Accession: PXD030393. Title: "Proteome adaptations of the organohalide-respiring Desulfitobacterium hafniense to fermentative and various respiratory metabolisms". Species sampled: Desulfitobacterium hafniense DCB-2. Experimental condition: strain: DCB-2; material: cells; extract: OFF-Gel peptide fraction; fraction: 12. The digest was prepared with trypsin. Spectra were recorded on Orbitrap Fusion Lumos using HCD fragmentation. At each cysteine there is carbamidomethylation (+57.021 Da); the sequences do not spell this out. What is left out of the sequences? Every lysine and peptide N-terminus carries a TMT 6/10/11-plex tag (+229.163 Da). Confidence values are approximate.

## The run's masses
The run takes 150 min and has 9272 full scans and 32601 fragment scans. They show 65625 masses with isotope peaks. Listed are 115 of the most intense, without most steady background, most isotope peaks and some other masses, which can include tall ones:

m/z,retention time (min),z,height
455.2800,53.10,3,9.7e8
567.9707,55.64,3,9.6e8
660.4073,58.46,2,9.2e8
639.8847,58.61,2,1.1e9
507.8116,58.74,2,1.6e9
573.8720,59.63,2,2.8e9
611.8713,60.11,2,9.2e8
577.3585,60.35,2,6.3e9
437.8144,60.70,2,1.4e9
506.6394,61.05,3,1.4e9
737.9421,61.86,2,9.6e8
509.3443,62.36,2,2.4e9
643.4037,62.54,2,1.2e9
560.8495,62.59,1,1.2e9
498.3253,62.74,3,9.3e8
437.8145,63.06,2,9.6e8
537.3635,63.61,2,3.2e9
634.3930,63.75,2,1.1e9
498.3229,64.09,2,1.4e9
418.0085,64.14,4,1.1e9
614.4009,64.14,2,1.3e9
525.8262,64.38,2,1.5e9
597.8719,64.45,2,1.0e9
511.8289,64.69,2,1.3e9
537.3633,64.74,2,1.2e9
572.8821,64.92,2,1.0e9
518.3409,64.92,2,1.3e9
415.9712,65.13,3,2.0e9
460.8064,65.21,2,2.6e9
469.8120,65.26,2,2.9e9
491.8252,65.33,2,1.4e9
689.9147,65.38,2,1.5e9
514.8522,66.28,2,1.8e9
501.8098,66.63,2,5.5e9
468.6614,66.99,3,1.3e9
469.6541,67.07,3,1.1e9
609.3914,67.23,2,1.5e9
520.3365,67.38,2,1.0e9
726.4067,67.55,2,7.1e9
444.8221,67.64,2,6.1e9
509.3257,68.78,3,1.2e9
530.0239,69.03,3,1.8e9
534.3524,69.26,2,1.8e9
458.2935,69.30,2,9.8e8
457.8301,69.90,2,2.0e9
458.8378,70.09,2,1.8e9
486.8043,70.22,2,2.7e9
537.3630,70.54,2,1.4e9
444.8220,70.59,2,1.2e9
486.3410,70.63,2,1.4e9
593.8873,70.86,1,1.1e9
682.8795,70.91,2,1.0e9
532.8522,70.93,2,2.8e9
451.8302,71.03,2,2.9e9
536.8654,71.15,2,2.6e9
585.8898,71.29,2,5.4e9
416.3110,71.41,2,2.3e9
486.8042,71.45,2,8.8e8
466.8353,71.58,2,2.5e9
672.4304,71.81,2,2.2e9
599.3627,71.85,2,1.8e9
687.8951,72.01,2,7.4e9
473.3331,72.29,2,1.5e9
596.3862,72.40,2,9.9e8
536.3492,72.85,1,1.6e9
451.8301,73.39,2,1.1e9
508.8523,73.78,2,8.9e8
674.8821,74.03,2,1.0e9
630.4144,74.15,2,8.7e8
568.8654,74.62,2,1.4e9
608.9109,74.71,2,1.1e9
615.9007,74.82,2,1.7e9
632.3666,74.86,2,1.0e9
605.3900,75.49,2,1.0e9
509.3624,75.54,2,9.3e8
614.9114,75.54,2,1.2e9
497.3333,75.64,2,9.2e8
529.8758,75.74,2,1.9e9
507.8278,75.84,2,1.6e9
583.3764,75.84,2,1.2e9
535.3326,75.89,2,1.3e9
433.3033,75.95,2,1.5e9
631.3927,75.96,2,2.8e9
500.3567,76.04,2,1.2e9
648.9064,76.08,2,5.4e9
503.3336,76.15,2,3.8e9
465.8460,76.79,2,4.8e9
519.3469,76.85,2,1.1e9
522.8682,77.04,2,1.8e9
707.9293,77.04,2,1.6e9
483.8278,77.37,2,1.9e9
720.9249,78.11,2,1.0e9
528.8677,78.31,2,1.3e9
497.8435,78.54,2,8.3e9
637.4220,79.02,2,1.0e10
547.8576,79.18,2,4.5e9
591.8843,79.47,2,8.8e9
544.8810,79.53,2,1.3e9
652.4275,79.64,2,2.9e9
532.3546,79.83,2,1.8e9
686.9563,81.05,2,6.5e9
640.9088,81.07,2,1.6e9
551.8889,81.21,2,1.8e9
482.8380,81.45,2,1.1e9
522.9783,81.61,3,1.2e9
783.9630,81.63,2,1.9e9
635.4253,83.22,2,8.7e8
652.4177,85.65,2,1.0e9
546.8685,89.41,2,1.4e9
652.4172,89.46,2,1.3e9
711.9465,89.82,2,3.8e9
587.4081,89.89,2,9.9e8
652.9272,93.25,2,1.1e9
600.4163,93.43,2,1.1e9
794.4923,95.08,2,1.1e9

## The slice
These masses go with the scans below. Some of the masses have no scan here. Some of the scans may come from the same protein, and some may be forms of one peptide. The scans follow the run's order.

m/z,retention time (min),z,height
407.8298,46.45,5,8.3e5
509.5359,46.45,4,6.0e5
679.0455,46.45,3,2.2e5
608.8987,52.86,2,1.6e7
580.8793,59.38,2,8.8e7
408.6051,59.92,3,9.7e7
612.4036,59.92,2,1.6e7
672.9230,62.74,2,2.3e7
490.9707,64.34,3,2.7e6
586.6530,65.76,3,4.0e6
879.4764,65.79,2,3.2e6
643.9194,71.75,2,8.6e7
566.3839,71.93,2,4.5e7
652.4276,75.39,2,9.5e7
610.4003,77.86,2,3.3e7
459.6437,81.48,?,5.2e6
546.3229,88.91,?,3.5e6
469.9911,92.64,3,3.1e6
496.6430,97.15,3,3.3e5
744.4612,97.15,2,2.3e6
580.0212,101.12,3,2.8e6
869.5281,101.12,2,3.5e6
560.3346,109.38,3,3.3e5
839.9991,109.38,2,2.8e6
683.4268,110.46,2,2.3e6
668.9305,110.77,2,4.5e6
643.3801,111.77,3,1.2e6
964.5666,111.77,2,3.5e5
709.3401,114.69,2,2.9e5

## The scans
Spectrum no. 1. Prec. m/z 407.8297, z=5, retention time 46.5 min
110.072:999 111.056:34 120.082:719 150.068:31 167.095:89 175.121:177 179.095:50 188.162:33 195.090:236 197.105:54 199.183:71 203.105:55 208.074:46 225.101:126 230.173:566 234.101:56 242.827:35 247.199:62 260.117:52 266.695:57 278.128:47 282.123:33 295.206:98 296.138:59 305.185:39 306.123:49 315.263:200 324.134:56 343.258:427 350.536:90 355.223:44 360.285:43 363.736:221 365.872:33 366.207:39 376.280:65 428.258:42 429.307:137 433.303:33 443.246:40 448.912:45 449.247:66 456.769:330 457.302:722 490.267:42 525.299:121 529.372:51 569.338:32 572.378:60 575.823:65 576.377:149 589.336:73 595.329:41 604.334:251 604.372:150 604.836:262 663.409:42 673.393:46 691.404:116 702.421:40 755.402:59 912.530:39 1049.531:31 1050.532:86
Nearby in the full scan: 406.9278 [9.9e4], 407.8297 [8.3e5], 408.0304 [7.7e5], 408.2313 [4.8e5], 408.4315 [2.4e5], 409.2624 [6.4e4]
Labelled peaks:
mz,ion
175.12,y1+ +R
266.70,y2++ +K
295.21,y3++ +G
363.74,y4++ +H
242.83,y4+++
428.26,y5++ +E
912.53,y6+ +G
456.77,y6++
525.30,y7++ +H
350.54,y7+++
575.82,y8++ +T
604.33,y9++ +G
448.91,y10+++ +H
343.26,b1+ +L
457.30,b2+ +N
604.37,b3+ +F
691.40,b4+ +S
443.25,b6++ +HG
572.38,y3-NH3+
355.22,y4-NH3++
595.33,y9-H2O++
673.39,b4-H2O+
315.26,a1+
429.31,a2+
576.38,a3+
663.41,a4+
167.10,internal-HG-CO
195.09,internal-HG
197.11,internal-SH-CO
225.10,internal-SH
278.13,internal-HGT-H2O
282.12,internal-SHG
296.14,internal-HGT
306.12,internal-HGE-H2O
324.13,internal-HGE
110.07,imm. H
120.08,imm. F
230.17,cleaved tag
449.25,y10+++ M+1
604.84,y9++ M+1
Leading candidate: LNFSHGTHGEHGKR
Estimated confidence: very high, 99%
Lower-ranked matches: nothing close
Source protein: Pyruvate kinase (Dhaf_2755, B8FWG8)

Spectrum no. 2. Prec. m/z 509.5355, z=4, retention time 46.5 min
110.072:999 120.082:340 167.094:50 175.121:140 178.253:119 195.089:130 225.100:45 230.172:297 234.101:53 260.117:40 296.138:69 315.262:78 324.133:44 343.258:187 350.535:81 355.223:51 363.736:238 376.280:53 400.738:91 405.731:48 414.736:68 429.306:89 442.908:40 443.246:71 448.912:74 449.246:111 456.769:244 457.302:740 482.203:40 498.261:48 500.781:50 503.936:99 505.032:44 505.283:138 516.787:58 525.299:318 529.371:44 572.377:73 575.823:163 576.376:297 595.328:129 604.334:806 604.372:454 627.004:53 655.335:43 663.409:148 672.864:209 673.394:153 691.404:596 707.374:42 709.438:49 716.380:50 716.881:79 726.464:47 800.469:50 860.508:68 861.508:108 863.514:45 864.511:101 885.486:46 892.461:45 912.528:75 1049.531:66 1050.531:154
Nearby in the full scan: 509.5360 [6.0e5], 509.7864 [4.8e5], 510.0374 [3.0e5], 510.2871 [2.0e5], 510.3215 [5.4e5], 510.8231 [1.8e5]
The same neutral mass as scan 1, in a different charge state and at about the same time. Recurring here: that scan's y4++, y6+, y6++, y7++, y7+++, y8++, y9++ and y10+++.
Labelled peaks:
mz,ion
175.12,y1+ +R
726.46,y4+ +HGK
363.74,y4++
912.53,y6+ +GE
456.77,y6++
525.30,y7++ +H
350.54,y7+++
575.82,y8++ +T
604.33,y9++ +G
672.86,y10++ +H
448.91,y10+++
716.38,y11++ +S
343.26,b1+ +L
457.30,b2+ +N
604.37,b3+ +F
691.40,b4+ +S
414.74,b5++ +H
885.49,b6+ +G
443.25,b6++
655.34,b10++
572.38,y3-NH3+
709.44,y4-NH3+
355.22,y4-NH3++
516.79,y7-NH3++
595.33,y9-H2O++
707.37,y11-H2O++
673.39,b4-H2O+
405.73,b5-H2O++
315.26,a1+
429.31,a2+
576.38,a3+
663.41,a4+
505.03,prec-H2O++++
505.28,prec-NH3++++
167.09,internal-HG-CO
195.09,internal-HG
225.10,internal-SH
296.14,internal-HGT
324.13,internal-HGE
110.07,imm. H
120.08,imm. F
230.17,cleaved tag
449.25,y10+++ M+1
716.88,y11++ M+1
Leading candidate: LNFSHGTHGEHGKR
Estimated confidence: very high, 99%
Lower-ranked matches: nothing close
Source protein: Pyruvate kinase (Dhaf_2755, B8FWG8)

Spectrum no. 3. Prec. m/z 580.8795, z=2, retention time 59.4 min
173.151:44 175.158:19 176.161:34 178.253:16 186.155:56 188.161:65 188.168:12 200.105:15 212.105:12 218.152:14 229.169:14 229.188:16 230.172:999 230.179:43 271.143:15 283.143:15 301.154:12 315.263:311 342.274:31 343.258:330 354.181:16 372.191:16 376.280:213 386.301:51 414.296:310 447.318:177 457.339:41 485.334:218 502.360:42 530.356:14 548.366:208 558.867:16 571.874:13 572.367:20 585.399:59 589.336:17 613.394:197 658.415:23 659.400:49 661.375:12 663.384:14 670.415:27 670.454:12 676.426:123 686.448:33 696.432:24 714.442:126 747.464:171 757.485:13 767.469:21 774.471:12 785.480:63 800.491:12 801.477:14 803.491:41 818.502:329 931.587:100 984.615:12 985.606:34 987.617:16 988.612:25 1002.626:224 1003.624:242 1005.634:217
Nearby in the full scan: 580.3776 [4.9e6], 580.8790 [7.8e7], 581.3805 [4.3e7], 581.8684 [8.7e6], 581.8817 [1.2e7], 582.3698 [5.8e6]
Labelled peaks:
mz,ion
376.28,y1+ +K
447.32,y2+ +A
548.37,y3+ +T
676.43,y4+ +Q
747.46,y5+ +A
818.50,y6+ +A
343.26,b1+ +I
414.30,b2+ +A
485.33,b3+ +A
613.39,b4+ +Q
714.44,b5+ +T
785.48,b6+ +A
530.36,y3-H2O+
658.42,y4-H2O+
659.40,y4-NH3+
800.49,y6-H2O+
801.48,y6-NH3+
696.43,b5-H2O+
767.47,b6-H2O+
315.26,a1+
386.30,a2+
457.34,a3+
585.40,a4+
686.45,a5+
757.49,a6+
571.87,prec-H2O++
572.37,prec-NH3++
200.11,internal-AQ
271.14,internal-AAQ
283.14,internal-AQT-H2O
301.15,internal-AQT
372.19,internal-AAQT
230.17,cleaved tag
Leading candidate: IAAQTAK
Estimated confidence: very high, 99%
Lower-ranked matches: nothing close
Source protein: Transcription termination/antitermination protein NusA (nusA, B8FR09)

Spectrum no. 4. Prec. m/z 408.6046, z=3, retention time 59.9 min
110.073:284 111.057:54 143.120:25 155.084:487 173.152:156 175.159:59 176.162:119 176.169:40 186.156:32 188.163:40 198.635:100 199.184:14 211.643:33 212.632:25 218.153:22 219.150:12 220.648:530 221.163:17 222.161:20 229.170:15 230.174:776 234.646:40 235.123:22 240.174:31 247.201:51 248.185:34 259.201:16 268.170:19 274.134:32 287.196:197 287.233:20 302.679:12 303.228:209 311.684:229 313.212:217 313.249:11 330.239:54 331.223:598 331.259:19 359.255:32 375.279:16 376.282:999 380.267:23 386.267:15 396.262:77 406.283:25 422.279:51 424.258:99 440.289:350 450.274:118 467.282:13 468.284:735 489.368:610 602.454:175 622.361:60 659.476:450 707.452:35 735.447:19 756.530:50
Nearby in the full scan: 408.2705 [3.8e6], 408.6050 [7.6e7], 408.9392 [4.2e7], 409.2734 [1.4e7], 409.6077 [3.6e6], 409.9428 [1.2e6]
Labelled peaks:
mz,ion
376.28,y1+ +K
489.37,y2+ +I
602.45,y3+ +L
659.48,y4+ +G
330.24,y4++
756.53,y5+ +P
331.22,b1+ +T
468.28,b2+ +H
234.65,b2++
622.36,b4+ +PG
311.68,b4++
735.45,b5+ +L
359.26,y1-NH3+
450.27,b2-H2O+
302.68,b4-H2O++
303.23,a1+
440.29,a2+
707.45,a5+
155.08,internal-PG
235.12,internal-HP
268.17,internal-PGL
110.07,imm. H
230.17,cleaved tag
Leading candidate: THPGLIK
Estimated confidence: very high, 99%
Lower-ranked matches: nothing close
Source protein: Transcription termination/antitermination protein NusA (nusA, B8FR09)

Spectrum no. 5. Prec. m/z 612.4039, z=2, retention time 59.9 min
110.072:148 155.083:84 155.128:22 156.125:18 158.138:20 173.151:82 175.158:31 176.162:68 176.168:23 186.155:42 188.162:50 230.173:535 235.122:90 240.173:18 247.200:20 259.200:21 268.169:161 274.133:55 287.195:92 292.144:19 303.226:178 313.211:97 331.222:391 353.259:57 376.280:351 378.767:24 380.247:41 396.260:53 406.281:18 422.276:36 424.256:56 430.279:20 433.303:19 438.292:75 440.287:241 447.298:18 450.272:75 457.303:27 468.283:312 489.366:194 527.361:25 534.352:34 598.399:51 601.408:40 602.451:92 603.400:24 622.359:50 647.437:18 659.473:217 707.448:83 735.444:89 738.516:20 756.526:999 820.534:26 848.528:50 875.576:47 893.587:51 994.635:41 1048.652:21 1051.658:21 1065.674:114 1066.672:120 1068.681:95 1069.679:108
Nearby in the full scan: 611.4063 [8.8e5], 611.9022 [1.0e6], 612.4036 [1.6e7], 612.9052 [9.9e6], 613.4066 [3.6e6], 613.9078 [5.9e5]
The same neutral mass as scan 4, at another charge and at about the same time. Shared peaks include that scan's b2+, b4+, b5+, y1+, y2+, y3+, y4+ and y5+.
Labelled peaks:
mz,ion
376.28,y1+ +K
489.37,y2+ +I
602.45,y3+ +L
659.47,y4+ +G
756.53,y5+ +P
378.77,y5++
893.59,y6+ +H
447.30,y6++
331.22,b1+ +T
468.28,b2+ +H
622.36,b4+ +PG
735.44,b5+ +L
848.53,b6+ +I
450.27,b2-H2O+
303.23,a1+
440.29,a2+
707.45,a5+
820.53,a6+
603.40,prec-H2O++
155.08,internal-PG
235.12,internal-HP
268.17,internal-PGL
292.14,internal-HPG
110.07,imm. H
230.17,cleaved tag
Leading candidate: THPGLIK
Estimated confidence: very high, 99%
Lower-ranked matches: nothing close
Source protein: Transcription termination/antitermination protein NusA (nusA, B8FR09)

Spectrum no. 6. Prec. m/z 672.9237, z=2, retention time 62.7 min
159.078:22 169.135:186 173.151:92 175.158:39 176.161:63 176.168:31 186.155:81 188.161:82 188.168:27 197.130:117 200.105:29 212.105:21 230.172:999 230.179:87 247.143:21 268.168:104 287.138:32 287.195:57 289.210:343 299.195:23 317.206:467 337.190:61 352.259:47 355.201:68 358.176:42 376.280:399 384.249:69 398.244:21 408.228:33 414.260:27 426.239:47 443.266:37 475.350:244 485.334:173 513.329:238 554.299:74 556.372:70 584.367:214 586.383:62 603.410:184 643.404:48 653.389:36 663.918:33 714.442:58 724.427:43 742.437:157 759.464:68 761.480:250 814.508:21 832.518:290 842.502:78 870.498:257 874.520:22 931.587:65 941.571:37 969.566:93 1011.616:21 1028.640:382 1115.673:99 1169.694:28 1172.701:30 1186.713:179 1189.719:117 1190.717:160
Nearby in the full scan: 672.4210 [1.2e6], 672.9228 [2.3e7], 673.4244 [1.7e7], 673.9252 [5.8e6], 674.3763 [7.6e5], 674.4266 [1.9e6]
Labelled peaks:
mz,ion
376.28,y1+ +K
475.35,y2+ +V
603.41,y3+ +Q
761.48,y5+ +SA
832.52,y6+ +A
931.59,y7+ +V
1028.64,y8+ +P
317.21,b1+ +S
414.26,b2+ +P
513.33,b3+ +V
584.37,b4+ +A
742.44,b6+ +SA
870.50,b7+ +Q
969.57,b8+ +V
586.38,y3-NH3+
814.51,y6-H2O+
1011.62,y8-NH3+
653.39,b5-H2O+
724.43,b6-H2O+
289.21,a1+
485.33,a3+
556.37,a4+
714.44,a6+
842.50,a7+
941.57,a8+
663.92,prec-H2O++
159.08,internal-AS
169.14,internal-PV-CO
197.13,internal-PV
200.11,internal-AQ
268.17,internal-PVA
287.14,internal-SAQ
355.20,internal-PVAS
358.18,internal-ASAQ
426.24,internal-PVASA
554.30,internal-PVASAQ
230.17,cleaved tag
Leading candidate: SPVASAQVK
Estimated confidence: very high, 99%
Lower-ranked matches: nothing close
Source protein: 3-phosphoshikimate 1-carboxyvinyltransferase (aroA, B8G2R0)

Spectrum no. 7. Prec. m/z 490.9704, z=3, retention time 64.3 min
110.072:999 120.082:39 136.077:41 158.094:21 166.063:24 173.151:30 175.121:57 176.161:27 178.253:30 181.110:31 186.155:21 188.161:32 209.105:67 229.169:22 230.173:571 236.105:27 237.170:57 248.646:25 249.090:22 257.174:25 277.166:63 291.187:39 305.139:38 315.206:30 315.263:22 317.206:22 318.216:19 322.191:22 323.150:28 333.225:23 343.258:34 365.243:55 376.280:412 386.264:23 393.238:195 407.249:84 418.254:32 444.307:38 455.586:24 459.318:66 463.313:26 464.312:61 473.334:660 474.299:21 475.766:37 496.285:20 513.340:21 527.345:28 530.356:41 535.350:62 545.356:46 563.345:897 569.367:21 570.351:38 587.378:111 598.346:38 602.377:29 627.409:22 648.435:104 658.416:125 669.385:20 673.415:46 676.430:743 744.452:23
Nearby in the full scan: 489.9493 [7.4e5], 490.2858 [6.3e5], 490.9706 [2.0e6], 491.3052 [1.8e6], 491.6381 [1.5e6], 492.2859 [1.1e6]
Labelled peaks:
mz,ion
376.28,y1+ +K
473.33,y2+ +P
237.17,y2++
587.38,y3+ +N
658.42,y4+ +A
393.24,b1+ +Y
563.35,b3+ +VA
676.43,b4+ +L
407.25,b5++ +H
569.37,y3-H2O+
570.35,y3-NH3+
474.30,b2-H2O+
365.24,a1+
464.31,a2+
535.35,a3+
648.44,a4+
181.11,internal-HA-CO
209.11,internal-HA
322.19,internal-ALH
323.15,internal-HAN
110.07,imm. H
136.08,imm. Y
230.17,cleaved tag
Leading candidate: YVALHANPK
Estimated confidence: very high, 99%
Lower-ranked matches: nothing close
Source protein: ABC-type phosphate transport system periplasmic component-like protein (Dhaf_1989, B8FRB3)

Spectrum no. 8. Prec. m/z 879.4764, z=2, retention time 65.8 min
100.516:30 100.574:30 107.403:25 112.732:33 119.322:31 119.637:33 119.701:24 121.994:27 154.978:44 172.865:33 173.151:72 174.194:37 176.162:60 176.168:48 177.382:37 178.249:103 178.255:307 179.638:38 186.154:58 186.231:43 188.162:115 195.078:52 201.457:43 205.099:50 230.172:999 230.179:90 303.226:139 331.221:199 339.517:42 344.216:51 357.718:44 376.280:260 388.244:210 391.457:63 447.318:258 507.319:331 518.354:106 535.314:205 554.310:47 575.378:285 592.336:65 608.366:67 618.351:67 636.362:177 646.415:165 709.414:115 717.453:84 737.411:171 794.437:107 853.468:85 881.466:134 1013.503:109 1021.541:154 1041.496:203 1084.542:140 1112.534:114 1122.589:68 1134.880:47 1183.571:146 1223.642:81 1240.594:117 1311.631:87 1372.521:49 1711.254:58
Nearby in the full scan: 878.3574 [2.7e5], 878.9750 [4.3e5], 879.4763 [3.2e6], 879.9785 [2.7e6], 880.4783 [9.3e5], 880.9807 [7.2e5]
Labelled peaks:
mz,ion
376.28,y1+ +K
447.32,y2+ +A
518.35,y3+ +A
575.38,y4+ +G
646.42,y5+ +A
717.45,y6+ +A
1021.54,y9+ +GSC
1122.59,y10+ +T
1223.64,y11+ +T
331.22,b1+ +T
388.24,b2+ +G
535.31,b3+ +F
636.36,b4+ +T
737.41,b5+ +T
794.44,b6+ +G
881.47,b7+ +S
1041.50,b8+ +C
1112.53,b9+ +A
1183.57,b10+ +A
1240.59,b11+ +G
1311.63,b12+ +A
618.35,b4-H2O+
303.23,a1+
507.32,a3+
608.37,a4+
709.41,a5+
853.47,a7+
1013.50,a8+
1084.54,a9+
205.10,internal-GF
230.17,cleaved tag
Leading candidate: TGFTTGSCAAGAAK
Estimated confidence: very high, 99%
Lower-ranked matches: nothing close
Source protein: Cobalt-precorrin-5B C(1)-methyltransferase (cbiD, Q24Q31)

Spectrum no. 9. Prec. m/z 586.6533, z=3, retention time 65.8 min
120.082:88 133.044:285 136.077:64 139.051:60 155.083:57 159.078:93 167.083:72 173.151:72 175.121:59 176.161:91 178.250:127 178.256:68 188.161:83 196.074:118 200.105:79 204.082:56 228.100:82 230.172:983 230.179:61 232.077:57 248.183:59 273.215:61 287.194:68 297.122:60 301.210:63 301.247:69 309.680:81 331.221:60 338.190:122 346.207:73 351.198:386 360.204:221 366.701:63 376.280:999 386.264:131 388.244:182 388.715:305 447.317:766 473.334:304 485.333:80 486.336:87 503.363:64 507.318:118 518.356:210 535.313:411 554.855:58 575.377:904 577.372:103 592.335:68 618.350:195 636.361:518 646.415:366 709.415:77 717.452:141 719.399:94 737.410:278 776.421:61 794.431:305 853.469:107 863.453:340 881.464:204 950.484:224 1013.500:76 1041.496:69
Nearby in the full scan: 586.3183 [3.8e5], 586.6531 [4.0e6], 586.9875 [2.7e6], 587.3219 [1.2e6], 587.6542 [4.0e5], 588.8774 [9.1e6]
Same neutral mass as scan 8, at another charge and at about the same time. The peaks in common include scan 8's b7+, b8+, y1+, y2+, y3+, y4+, y5+ and y6+.
Labelled peaks:
mz,ion
376.28,y1+ +K
447.32,y2+ +A
518.36,y3+ +A
575.38,y4+ +G
646.42,y5+ +A
717.45,y6+ +A
331.22,b1+ +T
388.24,b2+ +G
535.31,b3+ +F
636.36,b4+ +T
737.41,b5+ +T
794.43,b6+ +G
881.46,b7+ +S
1041.50,b8+ +C
618.35,b4-H2O+
719.40,b5-H2O+
776.42,b6-H2O+
863.45,b7-H2O+
507.32,a3+
709.42,a5+
853.47,a7+
1013.50,a8+
159.08,internal-TG
200.11,internal-AAG
204.08,internal-CA-CO
232.08,internal-CA
120.08,imm. F
133.04,imm. C(cam)
230.17,cleaved tag
Leading candidate: TGFTTGSCAAGAAK
Estimated confidence: very high, 99%
Lower-ranked matches: nothing close
Source protein: Cobalt-precorrin-5B C(1)-methyltransferase (cbiD, Q24Q31)

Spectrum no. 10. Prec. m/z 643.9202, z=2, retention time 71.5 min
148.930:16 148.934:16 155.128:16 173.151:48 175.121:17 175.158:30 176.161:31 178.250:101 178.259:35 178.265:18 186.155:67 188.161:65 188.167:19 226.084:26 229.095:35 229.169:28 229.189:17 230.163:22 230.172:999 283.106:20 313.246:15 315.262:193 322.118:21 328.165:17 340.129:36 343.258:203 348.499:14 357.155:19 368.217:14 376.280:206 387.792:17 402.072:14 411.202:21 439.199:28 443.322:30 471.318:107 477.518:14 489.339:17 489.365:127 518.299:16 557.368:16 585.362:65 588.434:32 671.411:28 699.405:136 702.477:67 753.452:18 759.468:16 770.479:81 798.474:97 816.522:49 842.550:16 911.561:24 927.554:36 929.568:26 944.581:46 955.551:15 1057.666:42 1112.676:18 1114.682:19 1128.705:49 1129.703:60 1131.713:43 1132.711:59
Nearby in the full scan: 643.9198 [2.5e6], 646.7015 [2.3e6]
Labelled peaks:
mz,ion
376.28,y1+ +K
489.37,y2+ +L
588.43,y3+ +V
702.48,y5+ +GG
816.52,y6+ +N
944.58,y7+ +Q
343.26,b1+ +I
471.32,b2+ +Q
585.36,b3+ +N
699.41,b5+ +GG
798.47,b6+ +V
911.56,b7+ +L
927.55,y7-NH3+
315.26,a1+
443.32,a2+
557.37,a3+
671.41,a5+
770.48,a6+
229.10,internal-NGG
328.17,internal-NGGV
357.16,internal-QNGG
230.17,cleaved tag
Leading candidate: IQNGGVLK
Estimated confidence: very high, 99%
Lower-ranked matches: nothing close
Source protein: Pyruvate kinase (Dhaf_2755, B8FWG8)

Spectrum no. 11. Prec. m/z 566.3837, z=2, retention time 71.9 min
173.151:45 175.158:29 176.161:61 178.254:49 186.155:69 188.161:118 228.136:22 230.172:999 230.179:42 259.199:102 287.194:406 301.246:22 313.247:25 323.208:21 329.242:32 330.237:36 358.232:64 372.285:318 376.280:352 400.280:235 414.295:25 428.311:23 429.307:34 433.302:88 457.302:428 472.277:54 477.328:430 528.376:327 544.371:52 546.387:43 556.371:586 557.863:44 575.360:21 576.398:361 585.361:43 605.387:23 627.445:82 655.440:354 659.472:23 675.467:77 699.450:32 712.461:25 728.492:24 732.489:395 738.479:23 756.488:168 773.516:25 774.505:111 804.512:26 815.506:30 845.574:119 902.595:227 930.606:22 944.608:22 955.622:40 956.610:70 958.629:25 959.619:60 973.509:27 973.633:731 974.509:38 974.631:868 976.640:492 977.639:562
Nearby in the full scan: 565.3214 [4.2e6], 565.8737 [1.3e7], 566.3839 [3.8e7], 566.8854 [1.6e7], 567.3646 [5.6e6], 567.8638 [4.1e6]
Labelled peaks:
mz,ion
376.28,y1+ +K
477.33,y2+ +T
576.40,y3+ +V
675.47,y4+ +V
732.49,y5+ +G
845.57,y6+ +I
287.19,b1+ +G
400.28,b2+ +I
457.30,b3+ +G
556.37,b4+ +V
655.44,b5+ +V
756.49,b6+ +T
358.23,y5-NH3++
738.48,b6-H2O+
259.20,a1+
372.29,a2+
429.31,a3+
528.38,a4+
627.45,a5+
728.49,a6+
230.17,cleaved tag
Leading candidate: GIGVVTK
Estimated confidence: very high, 99%
Lower-ranked matches: nothing close
Source protein: Cobalt-precorrin-5B C(1)-methyltransferase (cbiD, Q24Q31)

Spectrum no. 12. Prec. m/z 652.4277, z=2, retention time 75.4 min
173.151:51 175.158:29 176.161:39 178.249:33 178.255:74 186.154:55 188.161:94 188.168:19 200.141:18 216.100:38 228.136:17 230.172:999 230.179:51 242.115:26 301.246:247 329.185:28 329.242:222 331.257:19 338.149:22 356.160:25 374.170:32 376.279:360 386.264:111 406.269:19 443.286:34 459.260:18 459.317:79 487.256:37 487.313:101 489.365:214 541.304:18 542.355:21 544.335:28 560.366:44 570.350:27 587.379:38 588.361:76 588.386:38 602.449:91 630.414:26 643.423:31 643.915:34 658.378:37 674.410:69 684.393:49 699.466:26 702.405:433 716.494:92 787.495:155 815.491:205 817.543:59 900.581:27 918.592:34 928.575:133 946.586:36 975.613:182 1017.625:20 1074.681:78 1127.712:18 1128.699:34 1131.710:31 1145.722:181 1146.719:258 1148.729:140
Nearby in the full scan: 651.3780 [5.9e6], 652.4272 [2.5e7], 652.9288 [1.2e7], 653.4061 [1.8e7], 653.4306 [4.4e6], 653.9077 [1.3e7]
Labelled peaks:
mz,ion
376.28,y1+ +K
489.37,y2+ +I
602.45,y3+ +I
716.49,y4+ +N
817.54,y5+ +T
918.59,y6+ +T
975.61,y7+ +G
329.24,b1+ +V
386.26,b2+ +G
487.31,b3+ +T
588.36,b4+ +T
702.41,b5+ +N
815.49,b6+ +I
928.58,b7+ +I
699.47,y4-NH3+
900.58,y6-H2O+
570.35,b4-H2O+
684.39,b5-H2O+
301.25,a1+
459.32,a3+
560.37,a4+
674.41,a5+
787.50,a6+
643.42,prec-H2O++
643.92,prec-NH3++
200.14,internal-NI-CO
216.10,internal-TN
228.14,internal-NI
329.19,internal-TNI
374.17,internal-GTTN
230.17,cleaved tag
Leading candidate: VGTTNIIK
Estimated confidence: very high, 99%
Lower-ranked matches: nothing close
Source protein: Pyruvate kinase (Dhaf_2755, B8FWG8)

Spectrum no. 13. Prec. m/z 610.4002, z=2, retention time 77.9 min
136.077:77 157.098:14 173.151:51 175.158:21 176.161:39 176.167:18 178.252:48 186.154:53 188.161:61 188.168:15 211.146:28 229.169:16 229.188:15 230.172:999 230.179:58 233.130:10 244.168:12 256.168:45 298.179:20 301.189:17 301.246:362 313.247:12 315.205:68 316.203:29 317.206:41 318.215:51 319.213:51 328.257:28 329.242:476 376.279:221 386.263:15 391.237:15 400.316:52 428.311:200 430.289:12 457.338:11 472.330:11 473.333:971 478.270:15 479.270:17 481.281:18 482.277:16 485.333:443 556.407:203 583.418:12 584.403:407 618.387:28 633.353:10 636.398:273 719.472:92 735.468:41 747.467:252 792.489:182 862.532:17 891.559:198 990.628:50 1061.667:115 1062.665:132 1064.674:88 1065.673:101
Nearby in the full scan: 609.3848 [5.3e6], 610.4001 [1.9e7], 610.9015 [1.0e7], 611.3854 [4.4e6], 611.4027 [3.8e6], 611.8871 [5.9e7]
Labelled peaks:
mz,ion
376.28,y1+ +K
473.33,y2+ +P
636.40,y3+ +Y
735.47,y4+ +V
792.49,y5+ +G
891.56,y6+ +V
329.24,b1+ +V
428.31,b2+ +V
485.33,b3+ +G
584.40,b4+ +V
747.47,b5+ +Y
618.39,y3-H2O+
301.25,a1+
400.32,a2+
457.34,a3+
556.41,a4+
719.47,a5+
157.10,internal-VG
256.17,internal-VGV
136.08,imm. Y
230.17,cleaved tag
Leading candidate: VVGVYPK
Estimated confidence: very high, 99%
Lower-ranked matches: nothing close
Source protein: Transcription termination/antitermination protein NusA (nusA, B8FR09)

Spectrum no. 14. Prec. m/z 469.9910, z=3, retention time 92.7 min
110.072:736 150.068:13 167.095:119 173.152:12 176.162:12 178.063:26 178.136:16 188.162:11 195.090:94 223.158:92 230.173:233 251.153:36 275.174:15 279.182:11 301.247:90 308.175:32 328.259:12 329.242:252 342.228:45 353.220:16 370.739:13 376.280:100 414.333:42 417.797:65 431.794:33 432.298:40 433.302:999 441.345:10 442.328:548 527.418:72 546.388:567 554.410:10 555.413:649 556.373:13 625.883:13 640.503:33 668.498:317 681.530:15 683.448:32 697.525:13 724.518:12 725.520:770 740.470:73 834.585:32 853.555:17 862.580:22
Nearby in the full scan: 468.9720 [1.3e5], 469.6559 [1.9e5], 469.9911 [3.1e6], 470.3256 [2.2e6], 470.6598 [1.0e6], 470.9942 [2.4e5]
Labelled peaks:
mz,ion
376.28,y1+ +K
433.30,y2+ +G
546.39,y3+ +I
683.45,y4+ +H
342.23,y4++
740.47,y5+ +G
370.74,y5++
853.56,y6+ +L
329.24,b1+ +V
442.33,b2+ +L
555.41,b3+ +L
668.50,b4+ +L
725.52,b5+ +G
862.58,b6+ +H
431.79,b6++
301.25,a1+
414.33,a2+
527.42,a3+
640.50,a4+
697.53,a5+
834.59,a6+
167.10,internal-GH-CO
195.09,internal-GH
223.16,internal-HI-CO
251.15,internal-HI
308.18,internal-LGH
110.07,imm. H
230.17,cleaved tag
Leading candidate: VLLLGHIGK
Estimated confidence: very high, 99%
Lower-ranked matches: nothing close
Source protein: Cobalt-precorrin-5B C(1)-methyltransferase (cbiD, Q24Q31)

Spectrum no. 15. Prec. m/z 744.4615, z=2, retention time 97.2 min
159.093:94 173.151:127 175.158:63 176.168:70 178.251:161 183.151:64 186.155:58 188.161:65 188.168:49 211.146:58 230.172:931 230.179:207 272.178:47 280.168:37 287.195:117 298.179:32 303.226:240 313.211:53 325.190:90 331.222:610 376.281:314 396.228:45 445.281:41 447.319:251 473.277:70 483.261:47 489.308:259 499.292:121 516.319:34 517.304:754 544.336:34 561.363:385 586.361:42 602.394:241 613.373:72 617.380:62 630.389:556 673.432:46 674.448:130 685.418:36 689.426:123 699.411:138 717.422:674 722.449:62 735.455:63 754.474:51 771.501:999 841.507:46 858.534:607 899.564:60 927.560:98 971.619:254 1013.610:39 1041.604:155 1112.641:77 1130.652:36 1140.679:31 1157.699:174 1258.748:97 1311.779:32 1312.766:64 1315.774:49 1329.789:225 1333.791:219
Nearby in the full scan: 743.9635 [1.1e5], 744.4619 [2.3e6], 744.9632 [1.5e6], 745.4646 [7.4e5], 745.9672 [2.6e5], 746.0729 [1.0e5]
Labelled peaks:
mz,ion
376.28,y1+ +K
447.32,y2+ +A
561.36,y3+ +N
674.45,y4+ +L
771.50,y5+ +P
858.53,y6+ +S
971.62,y7+ +L
1157.70,y8+ +W
331.22,b1+ +T
517.30,b2+ +W
630.39,b3+ +L
717.42,b4+ +S
927.56,b6+ +PL
1041.60,b7+ +N
1112.64,b8+ +A
544.34,y3-NH3+
754.47,y5-NH3+
841.51,y6-NH3+
1140.68,y8-NH3+
499.29,b2-H2O+
699.41,b4-H2O+
303.23,a1+
489.31,a2+
602.39,a3+
689.43,a4+
899.56,a6+
1013.61,a7+
735.46,prec-H2O++
183.15,internal-PL-CO
211.15,internal-PL
280.17,internal-LSP-H2O
298.18,internal-LSP
325.19,internal-PLN
396.23,internal-PLNA
159.09,imm. W
230.17,cleaved tag
Leading candidate: TWLSPLNAK
Estimated confidence: very high, 99%
Lower-ranked matches: nothing close
Source protein: Periplasmic solute binding protein (Dhaf_0042, B8FY06)

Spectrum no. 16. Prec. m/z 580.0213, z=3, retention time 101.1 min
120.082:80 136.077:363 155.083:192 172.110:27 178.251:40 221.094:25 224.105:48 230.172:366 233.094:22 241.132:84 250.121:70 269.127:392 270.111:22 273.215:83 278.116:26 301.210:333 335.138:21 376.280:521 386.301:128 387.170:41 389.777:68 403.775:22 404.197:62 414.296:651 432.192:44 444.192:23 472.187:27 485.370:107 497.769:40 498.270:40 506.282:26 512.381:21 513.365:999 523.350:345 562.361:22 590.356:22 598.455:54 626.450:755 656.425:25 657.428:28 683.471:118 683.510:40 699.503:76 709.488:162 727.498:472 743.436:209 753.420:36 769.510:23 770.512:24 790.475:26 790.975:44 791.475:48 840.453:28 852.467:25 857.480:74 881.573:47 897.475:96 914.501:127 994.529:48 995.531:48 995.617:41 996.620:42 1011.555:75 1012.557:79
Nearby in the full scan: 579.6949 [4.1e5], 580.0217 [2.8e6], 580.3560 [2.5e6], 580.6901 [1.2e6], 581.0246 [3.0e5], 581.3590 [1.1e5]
Labelled peaks:
mz,ion
376.28,y1+ +K
523.35,y2+ +F
743.44,y4+ +YG
857.48,y5+ +N
914.50,y6+ +G
1011.56,y7+ +P
506.28,y7++
301.21,b1+ +A
414.30,b2+ +I
513.37,b3+ +V
626.45,b4+ +L
727.50,b5+ +T
881.57,b7+ +PG
995.62,b8+ +N
562.36,y3-H2O+
840.45,y5-NH3+
897.48,y6-NH3+
994.53,y7-NH3+
497.77,y7-NH3++
709.49,b5-H2O+
273.22,a1+
386.30,a2+
485.37,a3+
598.46,a4+
699.50,a5+
155.08,internal-PG
221.09,internal-YG
250.12,internal-NY-CO
269.13,internal-PGN
278.12,internal-NY
335.14,internal-GNY
432.19,internal-PGNY
120.08,imm. F
136.08,imm. Y
230.17,cleaved tag
498.27,y7-NH3++ M+1
995.53,y7-NH3+ M+1
996.62,b8+ M+1
1012.56,y7+ M+1
Leading candidate: AIVLTPGNYGFK
Estimated confidence: very high, 99%
Lower-ranked matches: nothing close
Source protein: Cobalt-precorrin-5B C(1)-methyltransferase (cbiD, Q24Q31)

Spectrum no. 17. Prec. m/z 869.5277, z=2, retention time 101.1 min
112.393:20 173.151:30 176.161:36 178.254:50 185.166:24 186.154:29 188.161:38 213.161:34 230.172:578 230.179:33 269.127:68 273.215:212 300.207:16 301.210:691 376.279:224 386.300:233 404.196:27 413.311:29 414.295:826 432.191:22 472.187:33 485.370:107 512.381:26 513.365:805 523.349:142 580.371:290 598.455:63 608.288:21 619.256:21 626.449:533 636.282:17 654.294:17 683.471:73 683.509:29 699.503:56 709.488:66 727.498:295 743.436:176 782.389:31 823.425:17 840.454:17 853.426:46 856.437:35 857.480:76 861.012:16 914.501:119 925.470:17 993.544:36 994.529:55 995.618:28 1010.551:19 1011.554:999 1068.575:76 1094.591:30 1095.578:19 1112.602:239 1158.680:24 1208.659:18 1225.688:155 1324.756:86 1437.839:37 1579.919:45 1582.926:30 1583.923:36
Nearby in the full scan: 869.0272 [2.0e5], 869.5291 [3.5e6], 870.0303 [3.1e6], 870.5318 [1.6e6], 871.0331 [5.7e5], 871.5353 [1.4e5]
The same neutral mass as scan 16, at another charge and at about the same time. Shared peaks include scan 16's b5+, b8+, y1+, y2+, y4+, y5+, y6+ and y7+.
Labelled peaks:
mz,ion
376.28,y1+ +K
523.35,y2+ +F
580.37,y3+ +G
743.44,y4+ +Y
857.48,y5+ +N
914.50,y6+ +G
1011.55,y7+ +P
1112.60,y8+ +T
1225.69,y9+ +L
1324.76,y10+ +V
1437.84,y11+ +I
301.21,b1+ +A
414.30,b2+ +I
513.37,b3+ +V
626.45,b4+ +L
727.50,b5+ +T
995.62,b8+ +PGN
1158.68,b9+ +Y
840.45,y5-NH3+
994.53,y7-NH3+
1094.59,y8-H2O+
1095.58,y8-NH3+
1208.66,y9-NH3+
709.49,b5-H2O+
273.22,a1+
386.30,a2+
485.37,a3+
598.46,a4+
699.50,a5+
861.01,prec-NH3++
185.17,internal-IV-CO
213.16,internal-IV
269.13,internal-PGN
432.19,internal-PGNY
636.28,internal-PGNYGF
230.17,cleaved tag
Leading candidate: AIVLTPGNYGFK
Estimated confidence: very high, 99%
Lower-ranked matches: nothing close
Source protein: Cobalt-precorrin-5B C(1)-methyltransferase (cbiD, Q24Q31)

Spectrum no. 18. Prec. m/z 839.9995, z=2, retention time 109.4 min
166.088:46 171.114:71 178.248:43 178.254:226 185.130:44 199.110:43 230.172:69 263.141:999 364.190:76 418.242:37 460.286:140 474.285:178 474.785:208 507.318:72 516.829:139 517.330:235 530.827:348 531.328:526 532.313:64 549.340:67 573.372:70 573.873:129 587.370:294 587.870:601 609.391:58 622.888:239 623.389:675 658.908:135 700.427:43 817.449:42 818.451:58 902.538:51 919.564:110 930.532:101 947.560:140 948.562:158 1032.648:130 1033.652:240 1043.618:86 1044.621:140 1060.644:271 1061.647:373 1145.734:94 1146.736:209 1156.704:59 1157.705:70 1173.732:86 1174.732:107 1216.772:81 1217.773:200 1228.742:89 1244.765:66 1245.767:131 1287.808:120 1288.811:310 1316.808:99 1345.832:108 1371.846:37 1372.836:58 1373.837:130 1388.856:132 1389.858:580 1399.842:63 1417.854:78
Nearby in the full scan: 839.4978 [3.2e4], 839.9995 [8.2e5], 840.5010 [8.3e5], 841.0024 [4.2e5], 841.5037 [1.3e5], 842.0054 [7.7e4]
Labelled peaks:
mz,ion
166.09,y1+ +F
263.14,y2+ +P
364.19,y3+ +T
549.34,b2+ +YR
947.56,b6+
474.29,b6++
1060.64,b7+ +I
530.83,b7++
1173.73,b8+ +I
587.37,b8++
1244.77,b9+ +A
622.89,b9++
531.33,b2-H2O+
532.31,b2-NH3+
817.45,b5-NH3+
930.53,b6-NH3+
1043.62,b7-NH3+
1156.70,b8-NH3+
919.56,a6+
1032.65,a7+
1145.73,a8+
1216.77,a9+
230.17,cleaved tag
474.79,b6++ M+1
948.56,b6+ M+1
1157.71,b8-NH3+ M+1
1174.73,b8+ M+1
Leading candidate: YRPTSLIIAATPF
Estimated confidence: very high, 99%
Lower-ranked matches: nothing close
Source protein: Pyruvate kinase (Dhaf_2755, B8FWG8)

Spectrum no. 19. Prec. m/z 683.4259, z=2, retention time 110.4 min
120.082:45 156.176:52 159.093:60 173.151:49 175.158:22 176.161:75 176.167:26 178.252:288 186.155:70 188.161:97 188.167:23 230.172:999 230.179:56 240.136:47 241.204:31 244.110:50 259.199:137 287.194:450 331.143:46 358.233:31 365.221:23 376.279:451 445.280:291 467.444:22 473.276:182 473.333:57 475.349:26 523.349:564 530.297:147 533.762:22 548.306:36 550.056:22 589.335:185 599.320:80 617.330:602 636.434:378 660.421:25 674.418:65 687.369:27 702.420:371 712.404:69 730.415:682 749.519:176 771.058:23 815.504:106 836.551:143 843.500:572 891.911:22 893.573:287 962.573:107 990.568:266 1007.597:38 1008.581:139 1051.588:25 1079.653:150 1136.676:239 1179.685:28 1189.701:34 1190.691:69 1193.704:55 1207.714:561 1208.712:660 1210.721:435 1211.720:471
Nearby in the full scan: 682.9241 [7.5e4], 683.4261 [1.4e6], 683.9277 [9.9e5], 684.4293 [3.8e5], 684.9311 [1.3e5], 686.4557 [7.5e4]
Labelled peaks:
mz,ion
376.28,y1+ +K
523.35,y2+ +F
636.43,y3+ +L
749.52,y4+ +L
836.55,y5+ +S
893.57,y6+ +G
1079.65,y7+ +W
287.19,b1+ +G
473.28,b2+ +W
530.30,b3+ +G
617.33,b4+ +S
730.42,b5+ +L
843.50,b6+ +L
990.57,b7+ +F
599.32,b4-H2O+
712.40,b5-H2O+
259.20,a1+
445.28,a2+
589.34,a4+
702.42,a5+
815.50,a6+
962.57,a7+
674.42,prec-H2O++
244.11,internal-WG
331.14,internal-WGS
120.08,imm. F
159.09,imm. W
230.17,cleaved tag
Leading candidate: GWGSLLFK
Estimated confidence: very high, 99%
Lower-ranked matches: nothing close
Source protein: Cobalt-precorrin-5B C(1)-methyltransferase (cbiD, Q24Q31)

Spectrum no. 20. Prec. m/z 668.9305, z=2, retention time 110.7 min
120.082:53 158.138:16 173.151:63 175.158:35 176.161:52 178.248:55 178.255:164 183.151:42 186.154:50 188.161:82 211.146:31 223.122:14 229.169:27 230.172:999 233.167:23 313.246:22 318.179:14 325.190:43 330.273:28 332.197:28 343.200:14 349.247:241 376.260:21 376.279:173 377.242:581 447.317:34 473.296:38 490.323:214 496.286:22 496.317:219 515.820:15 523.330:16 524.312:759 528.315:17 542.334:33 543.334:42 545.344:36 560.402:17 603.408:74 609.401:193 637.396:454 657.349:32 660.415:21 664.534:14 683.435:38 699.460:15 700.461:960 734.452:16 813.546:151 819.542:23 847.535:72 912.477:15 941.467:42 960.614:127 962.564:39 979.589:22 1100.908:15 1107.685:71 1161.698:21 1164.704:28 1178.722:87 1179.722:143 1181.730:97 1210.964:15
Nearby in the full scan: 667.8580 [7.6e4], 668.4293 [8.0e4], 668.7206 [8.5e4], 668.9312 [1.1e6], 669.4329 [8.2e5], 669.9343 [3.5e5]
Labelled peaks:
mz,ion
376.28,y1+ +K
490.32,y2+ +N
603.41,y3+ +L
700.46,y4+ +P
813.55,y5+ +L
960.61,y6+ +F
377.24,b1+ +F
524.31,b2+ +F
637.40,b3+ +L
734.45,b4+ +P
847.54,b5+ +L
473.30,y2-NH3+
683.44,y4-NH3+
349.25,a1+
496.32,a2+
609.40,a3+
819.54,a5+
660.42,prec-NH3++
183.15,internal-LP-CO
211.15,internal-LP
325.19,internal-PLN
120.08,imm. F
230.17,cleaved tag
Leading candidate: FFLPLNK
Estimated confidence: very high, 99%
Lower-ranked matches: nothing close
Source protein: Cobalt transport protein (Dhaf_1502, B8FP29)

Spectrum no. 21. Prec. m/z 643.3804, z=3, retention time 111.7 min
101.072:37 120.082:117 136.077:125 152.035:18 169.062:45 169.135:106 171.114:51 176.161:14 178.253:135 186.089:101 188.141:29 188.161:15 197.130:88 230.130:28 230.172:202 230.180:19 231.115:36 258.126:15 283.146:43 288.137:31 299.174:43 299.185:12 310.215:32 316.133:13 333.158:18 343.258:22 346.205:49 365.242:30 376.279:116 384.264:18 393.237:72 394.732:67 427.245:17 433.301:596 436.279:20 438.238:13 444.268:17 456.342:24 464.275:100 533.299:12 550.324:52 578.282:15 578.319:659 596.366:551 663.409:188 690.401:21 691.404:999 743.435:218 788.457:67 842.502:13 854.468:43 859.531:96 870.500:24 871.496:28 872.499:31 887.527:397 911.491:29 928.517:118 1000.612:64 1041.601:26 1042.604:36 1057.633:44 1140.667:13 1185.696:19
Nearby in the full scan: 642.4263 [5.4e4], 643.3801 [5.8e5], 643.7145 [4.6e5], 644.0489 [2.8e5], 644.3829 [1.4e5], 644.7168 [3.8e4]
Labelled peaks:
mz,ion
376.28,y1+ +K
433.30,y2+ +G
596.37,y3+ +Y
743.44,y4+ +F
871.50,y5+ +Q
928.52,y6+ +G
1041.60,y7+ +L
1140.67,y8+ +V
393.24,b1+ +Y
464.28,b2+ +A
578.32,b3+ +N
691.40,b4+ +L
788.46,b5+ +P
887.53,b6+ +V
1000.61,b7+ +L
1057.63,b8+ +G
1185.70,b9+ +Q
854.47,y5-NH3+
911.49,y6-NH3+
870.50,b6-NH3+
365.24,a1+
436.28,a2+
550.32,a3+
663.41,a4+
859.53,a6+
169.14,internal-PV-CO
171.11,internal-LG
186.09,internal-AN
197.13,internal-PV
299.17,internal-ANL
310.22,internal-LPV
333.16,internal-GQF
101.07,imm. Q
120.08,imm. F
136.08,imm. Y
230.17,cleaved tag
872.50,y5+ M+1
Leading candidate: YANLPVLGQFYGK
Estimated confidence: very high, 99%
Lower-ranked matches: nothing close
Source protein: Periplasmic binding protein (Dhaf_4265, B8FUK0)

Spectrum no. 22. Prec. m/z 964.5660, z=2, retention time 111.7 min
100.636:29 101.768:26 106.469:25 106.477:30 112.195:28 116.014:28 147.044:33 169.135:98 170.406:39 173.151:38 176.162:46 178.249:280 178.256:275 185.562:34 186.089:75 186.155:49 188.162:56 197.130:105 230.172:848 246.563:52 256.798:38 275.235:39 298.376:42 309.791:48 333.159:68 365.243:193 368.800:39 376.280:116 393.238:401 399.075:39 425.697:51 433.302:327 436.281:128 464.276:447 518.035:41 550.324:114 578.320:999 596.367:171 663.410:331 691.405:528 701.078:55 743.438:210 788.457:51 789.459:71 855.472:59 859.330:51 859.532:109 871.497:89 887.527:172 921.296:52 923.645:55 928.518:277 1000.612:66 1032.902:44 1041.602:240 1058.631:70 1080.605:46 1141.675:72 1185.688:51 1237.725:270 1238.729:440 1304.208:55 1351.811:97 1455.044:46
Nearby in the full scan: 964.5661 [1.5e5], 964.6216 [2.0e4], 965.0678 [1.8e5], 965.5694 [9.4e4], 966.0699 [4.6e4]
Same neutral mass as scan 21, at another charge and at about the same time. Recurring here: that scan's b9+, y1+, y2+, y3+, y4+, y5+, y6+ and y7+.
Labelled peaks:
mz,ion
376.28,y1+ +K
433.30,y2+ +G
596.37,y3+ +Y
743.44,y4+ +F
871.50,y5+ +Q
928.52,y6+ +G
1041.60,y7+ +L
1237.73,y9+ +PV
393.24,b1+ +Y
464.28,b2+ +A
578.32,b3+ +N
691.41,b4+ +L
788.46,b5+ +P
887.53,b6+ +V
1000.61,b7+ +L
1185.69,b9+ +GQ
365.24,a1+
436.28,a2+
550.32,a3+
663.41,a4+
859.53,a6+
169.14,internal-PV-CO
186.09,internal-AN
197.13,internal-PV
333.16,internal-GQF
230.17,cleaved tag
Leading candidate: YANLPVLGQFYGK
Estimated confidence: very high, 99%
Lower-ranked matches: nothing close
Source protein: Periplasmic binding protein (Dhaf_4265, B8FUK0)

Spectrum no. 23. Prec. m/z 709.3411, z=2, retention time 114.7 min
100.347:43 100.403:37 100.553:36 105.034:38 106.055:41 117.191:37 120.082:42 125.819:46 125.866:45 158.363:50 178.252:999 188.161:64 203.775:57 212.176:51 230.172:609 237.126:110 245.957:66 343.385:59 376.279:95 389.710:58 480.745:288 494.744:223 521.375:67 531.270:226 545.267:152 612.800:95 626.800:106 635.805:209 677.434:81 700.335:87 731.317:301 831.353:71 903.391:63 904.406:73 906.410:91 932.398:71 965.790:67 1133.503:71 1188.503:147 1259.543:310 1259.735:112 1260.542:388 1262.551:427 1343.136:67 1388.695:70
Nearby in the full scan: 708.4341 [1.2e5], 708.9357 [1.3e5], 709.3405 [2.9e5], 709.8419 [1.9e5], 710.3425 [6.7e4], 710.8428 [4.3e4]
Labelled peaks: no assignments
Leading candidate: not identified

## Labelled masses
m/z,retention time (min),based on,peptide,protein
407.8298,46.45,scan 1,LNFSHGTHGEHGKR,Pyruvate kinase (B8FWG8)
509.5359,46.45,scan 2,LNFSHGTHGEHGKR,Pyruvate kinase (B8FWG8)
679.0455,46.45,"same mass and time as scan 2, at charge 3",LNFSHGTHGEHGKR,Pyruvate kinase (B8FWG8)
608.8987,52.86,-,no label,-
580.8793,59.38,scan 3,IAAQTAK,nusA
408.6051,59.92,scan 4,THPGLIK,nusA
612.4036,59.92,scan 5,THPGLIK,nusA
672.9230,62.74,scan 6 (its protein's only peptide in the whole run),SPVASAQVK,aroA (rests on one peptide)
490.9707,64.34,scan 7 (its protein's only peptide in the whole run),YVALHANPK,ABC-type phosphate transport system periplasmic component-like protein (B8FRB3) (rests on one peptide)
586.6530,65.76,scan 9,TGFTTGSCAAGAAK,cbiD
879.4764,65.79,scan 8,TGFTTGSCAAGAAK,cbiD
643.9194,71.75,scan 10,IQNGGVLK,Pyruvate kinase (B8FWG8)
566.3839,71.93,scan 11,GIGVVTK,cbiD
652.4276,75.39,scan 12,VGTTNIIK,Pyruvate kinase (B8FWG8)
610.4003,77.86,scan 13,VVGVYPK,nusA
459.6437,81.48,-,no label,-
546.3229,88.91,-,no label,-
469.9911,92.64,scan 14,VLLLGHIGK,cbiD
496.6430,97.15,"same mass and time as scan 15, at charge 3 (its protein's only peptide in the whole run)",TWLSPLNAK,Periplasmic solute binding protein (B8FY06) (rests on one peptide)
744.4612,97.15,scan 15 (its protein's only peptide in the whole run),TWLSPLNAK,Periplasmic solute binding protein (B8FY06) (rests on one peptide)
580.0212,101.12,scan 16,AIVLTPGNYGFK,cbiD
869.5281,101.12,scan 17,AIVLTPGNYGFK,cbiD
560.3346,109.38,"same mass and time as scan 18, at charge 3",YRPTSLIIAATPF,Pyruvate kinase (B8FWG8)
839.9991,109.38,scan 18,YRPTSLIIAATPF,Pyruvate kinase (B8FWG8)
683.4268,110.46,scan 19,GWGSLLFK,cbiD
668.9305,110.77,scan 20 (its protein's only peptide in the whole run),FFLPLNK,Cobalt transport protein (B8FP29) (rests on one peptide)
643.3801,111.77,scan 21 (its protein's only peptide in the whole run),YANLPVLGQFYGK,Periplasmic binding protein (B8FUK0) (rests on one peptide)
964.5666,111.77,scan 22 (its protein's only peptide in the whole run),YANLPVLGQFYGK,Periplasmic binding protein (B8FUK0) (rests on one peptide)
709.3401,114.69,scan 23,no label,-

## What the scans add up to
- Scans 1, 2, 10, 12 and 18: 4 peptides of Pyruvate kinase (Dhaf_2755, B8FWG8). These scans cover residues 33-46, 145-152, 385-397 and 455-462 of its 577 residues.
- Scans 3, 4, 5 and 13: 3 peptides of Transcription termination/antitermination protein NusA (nusA, B8FR09). These scans cover residues 105-111, 199-205 and 292-298 of its 493 residues.
- Scans 8, 9, 11, 14, 16, 17 and 19: 5 peptides of Cobalt-precorrin-5B C(1)-methyltransferase (cbiD, Q24Q31). These scans cover residues 19-32, 111-117, 212-223, 258-266 and 323-330 of its 387 residues.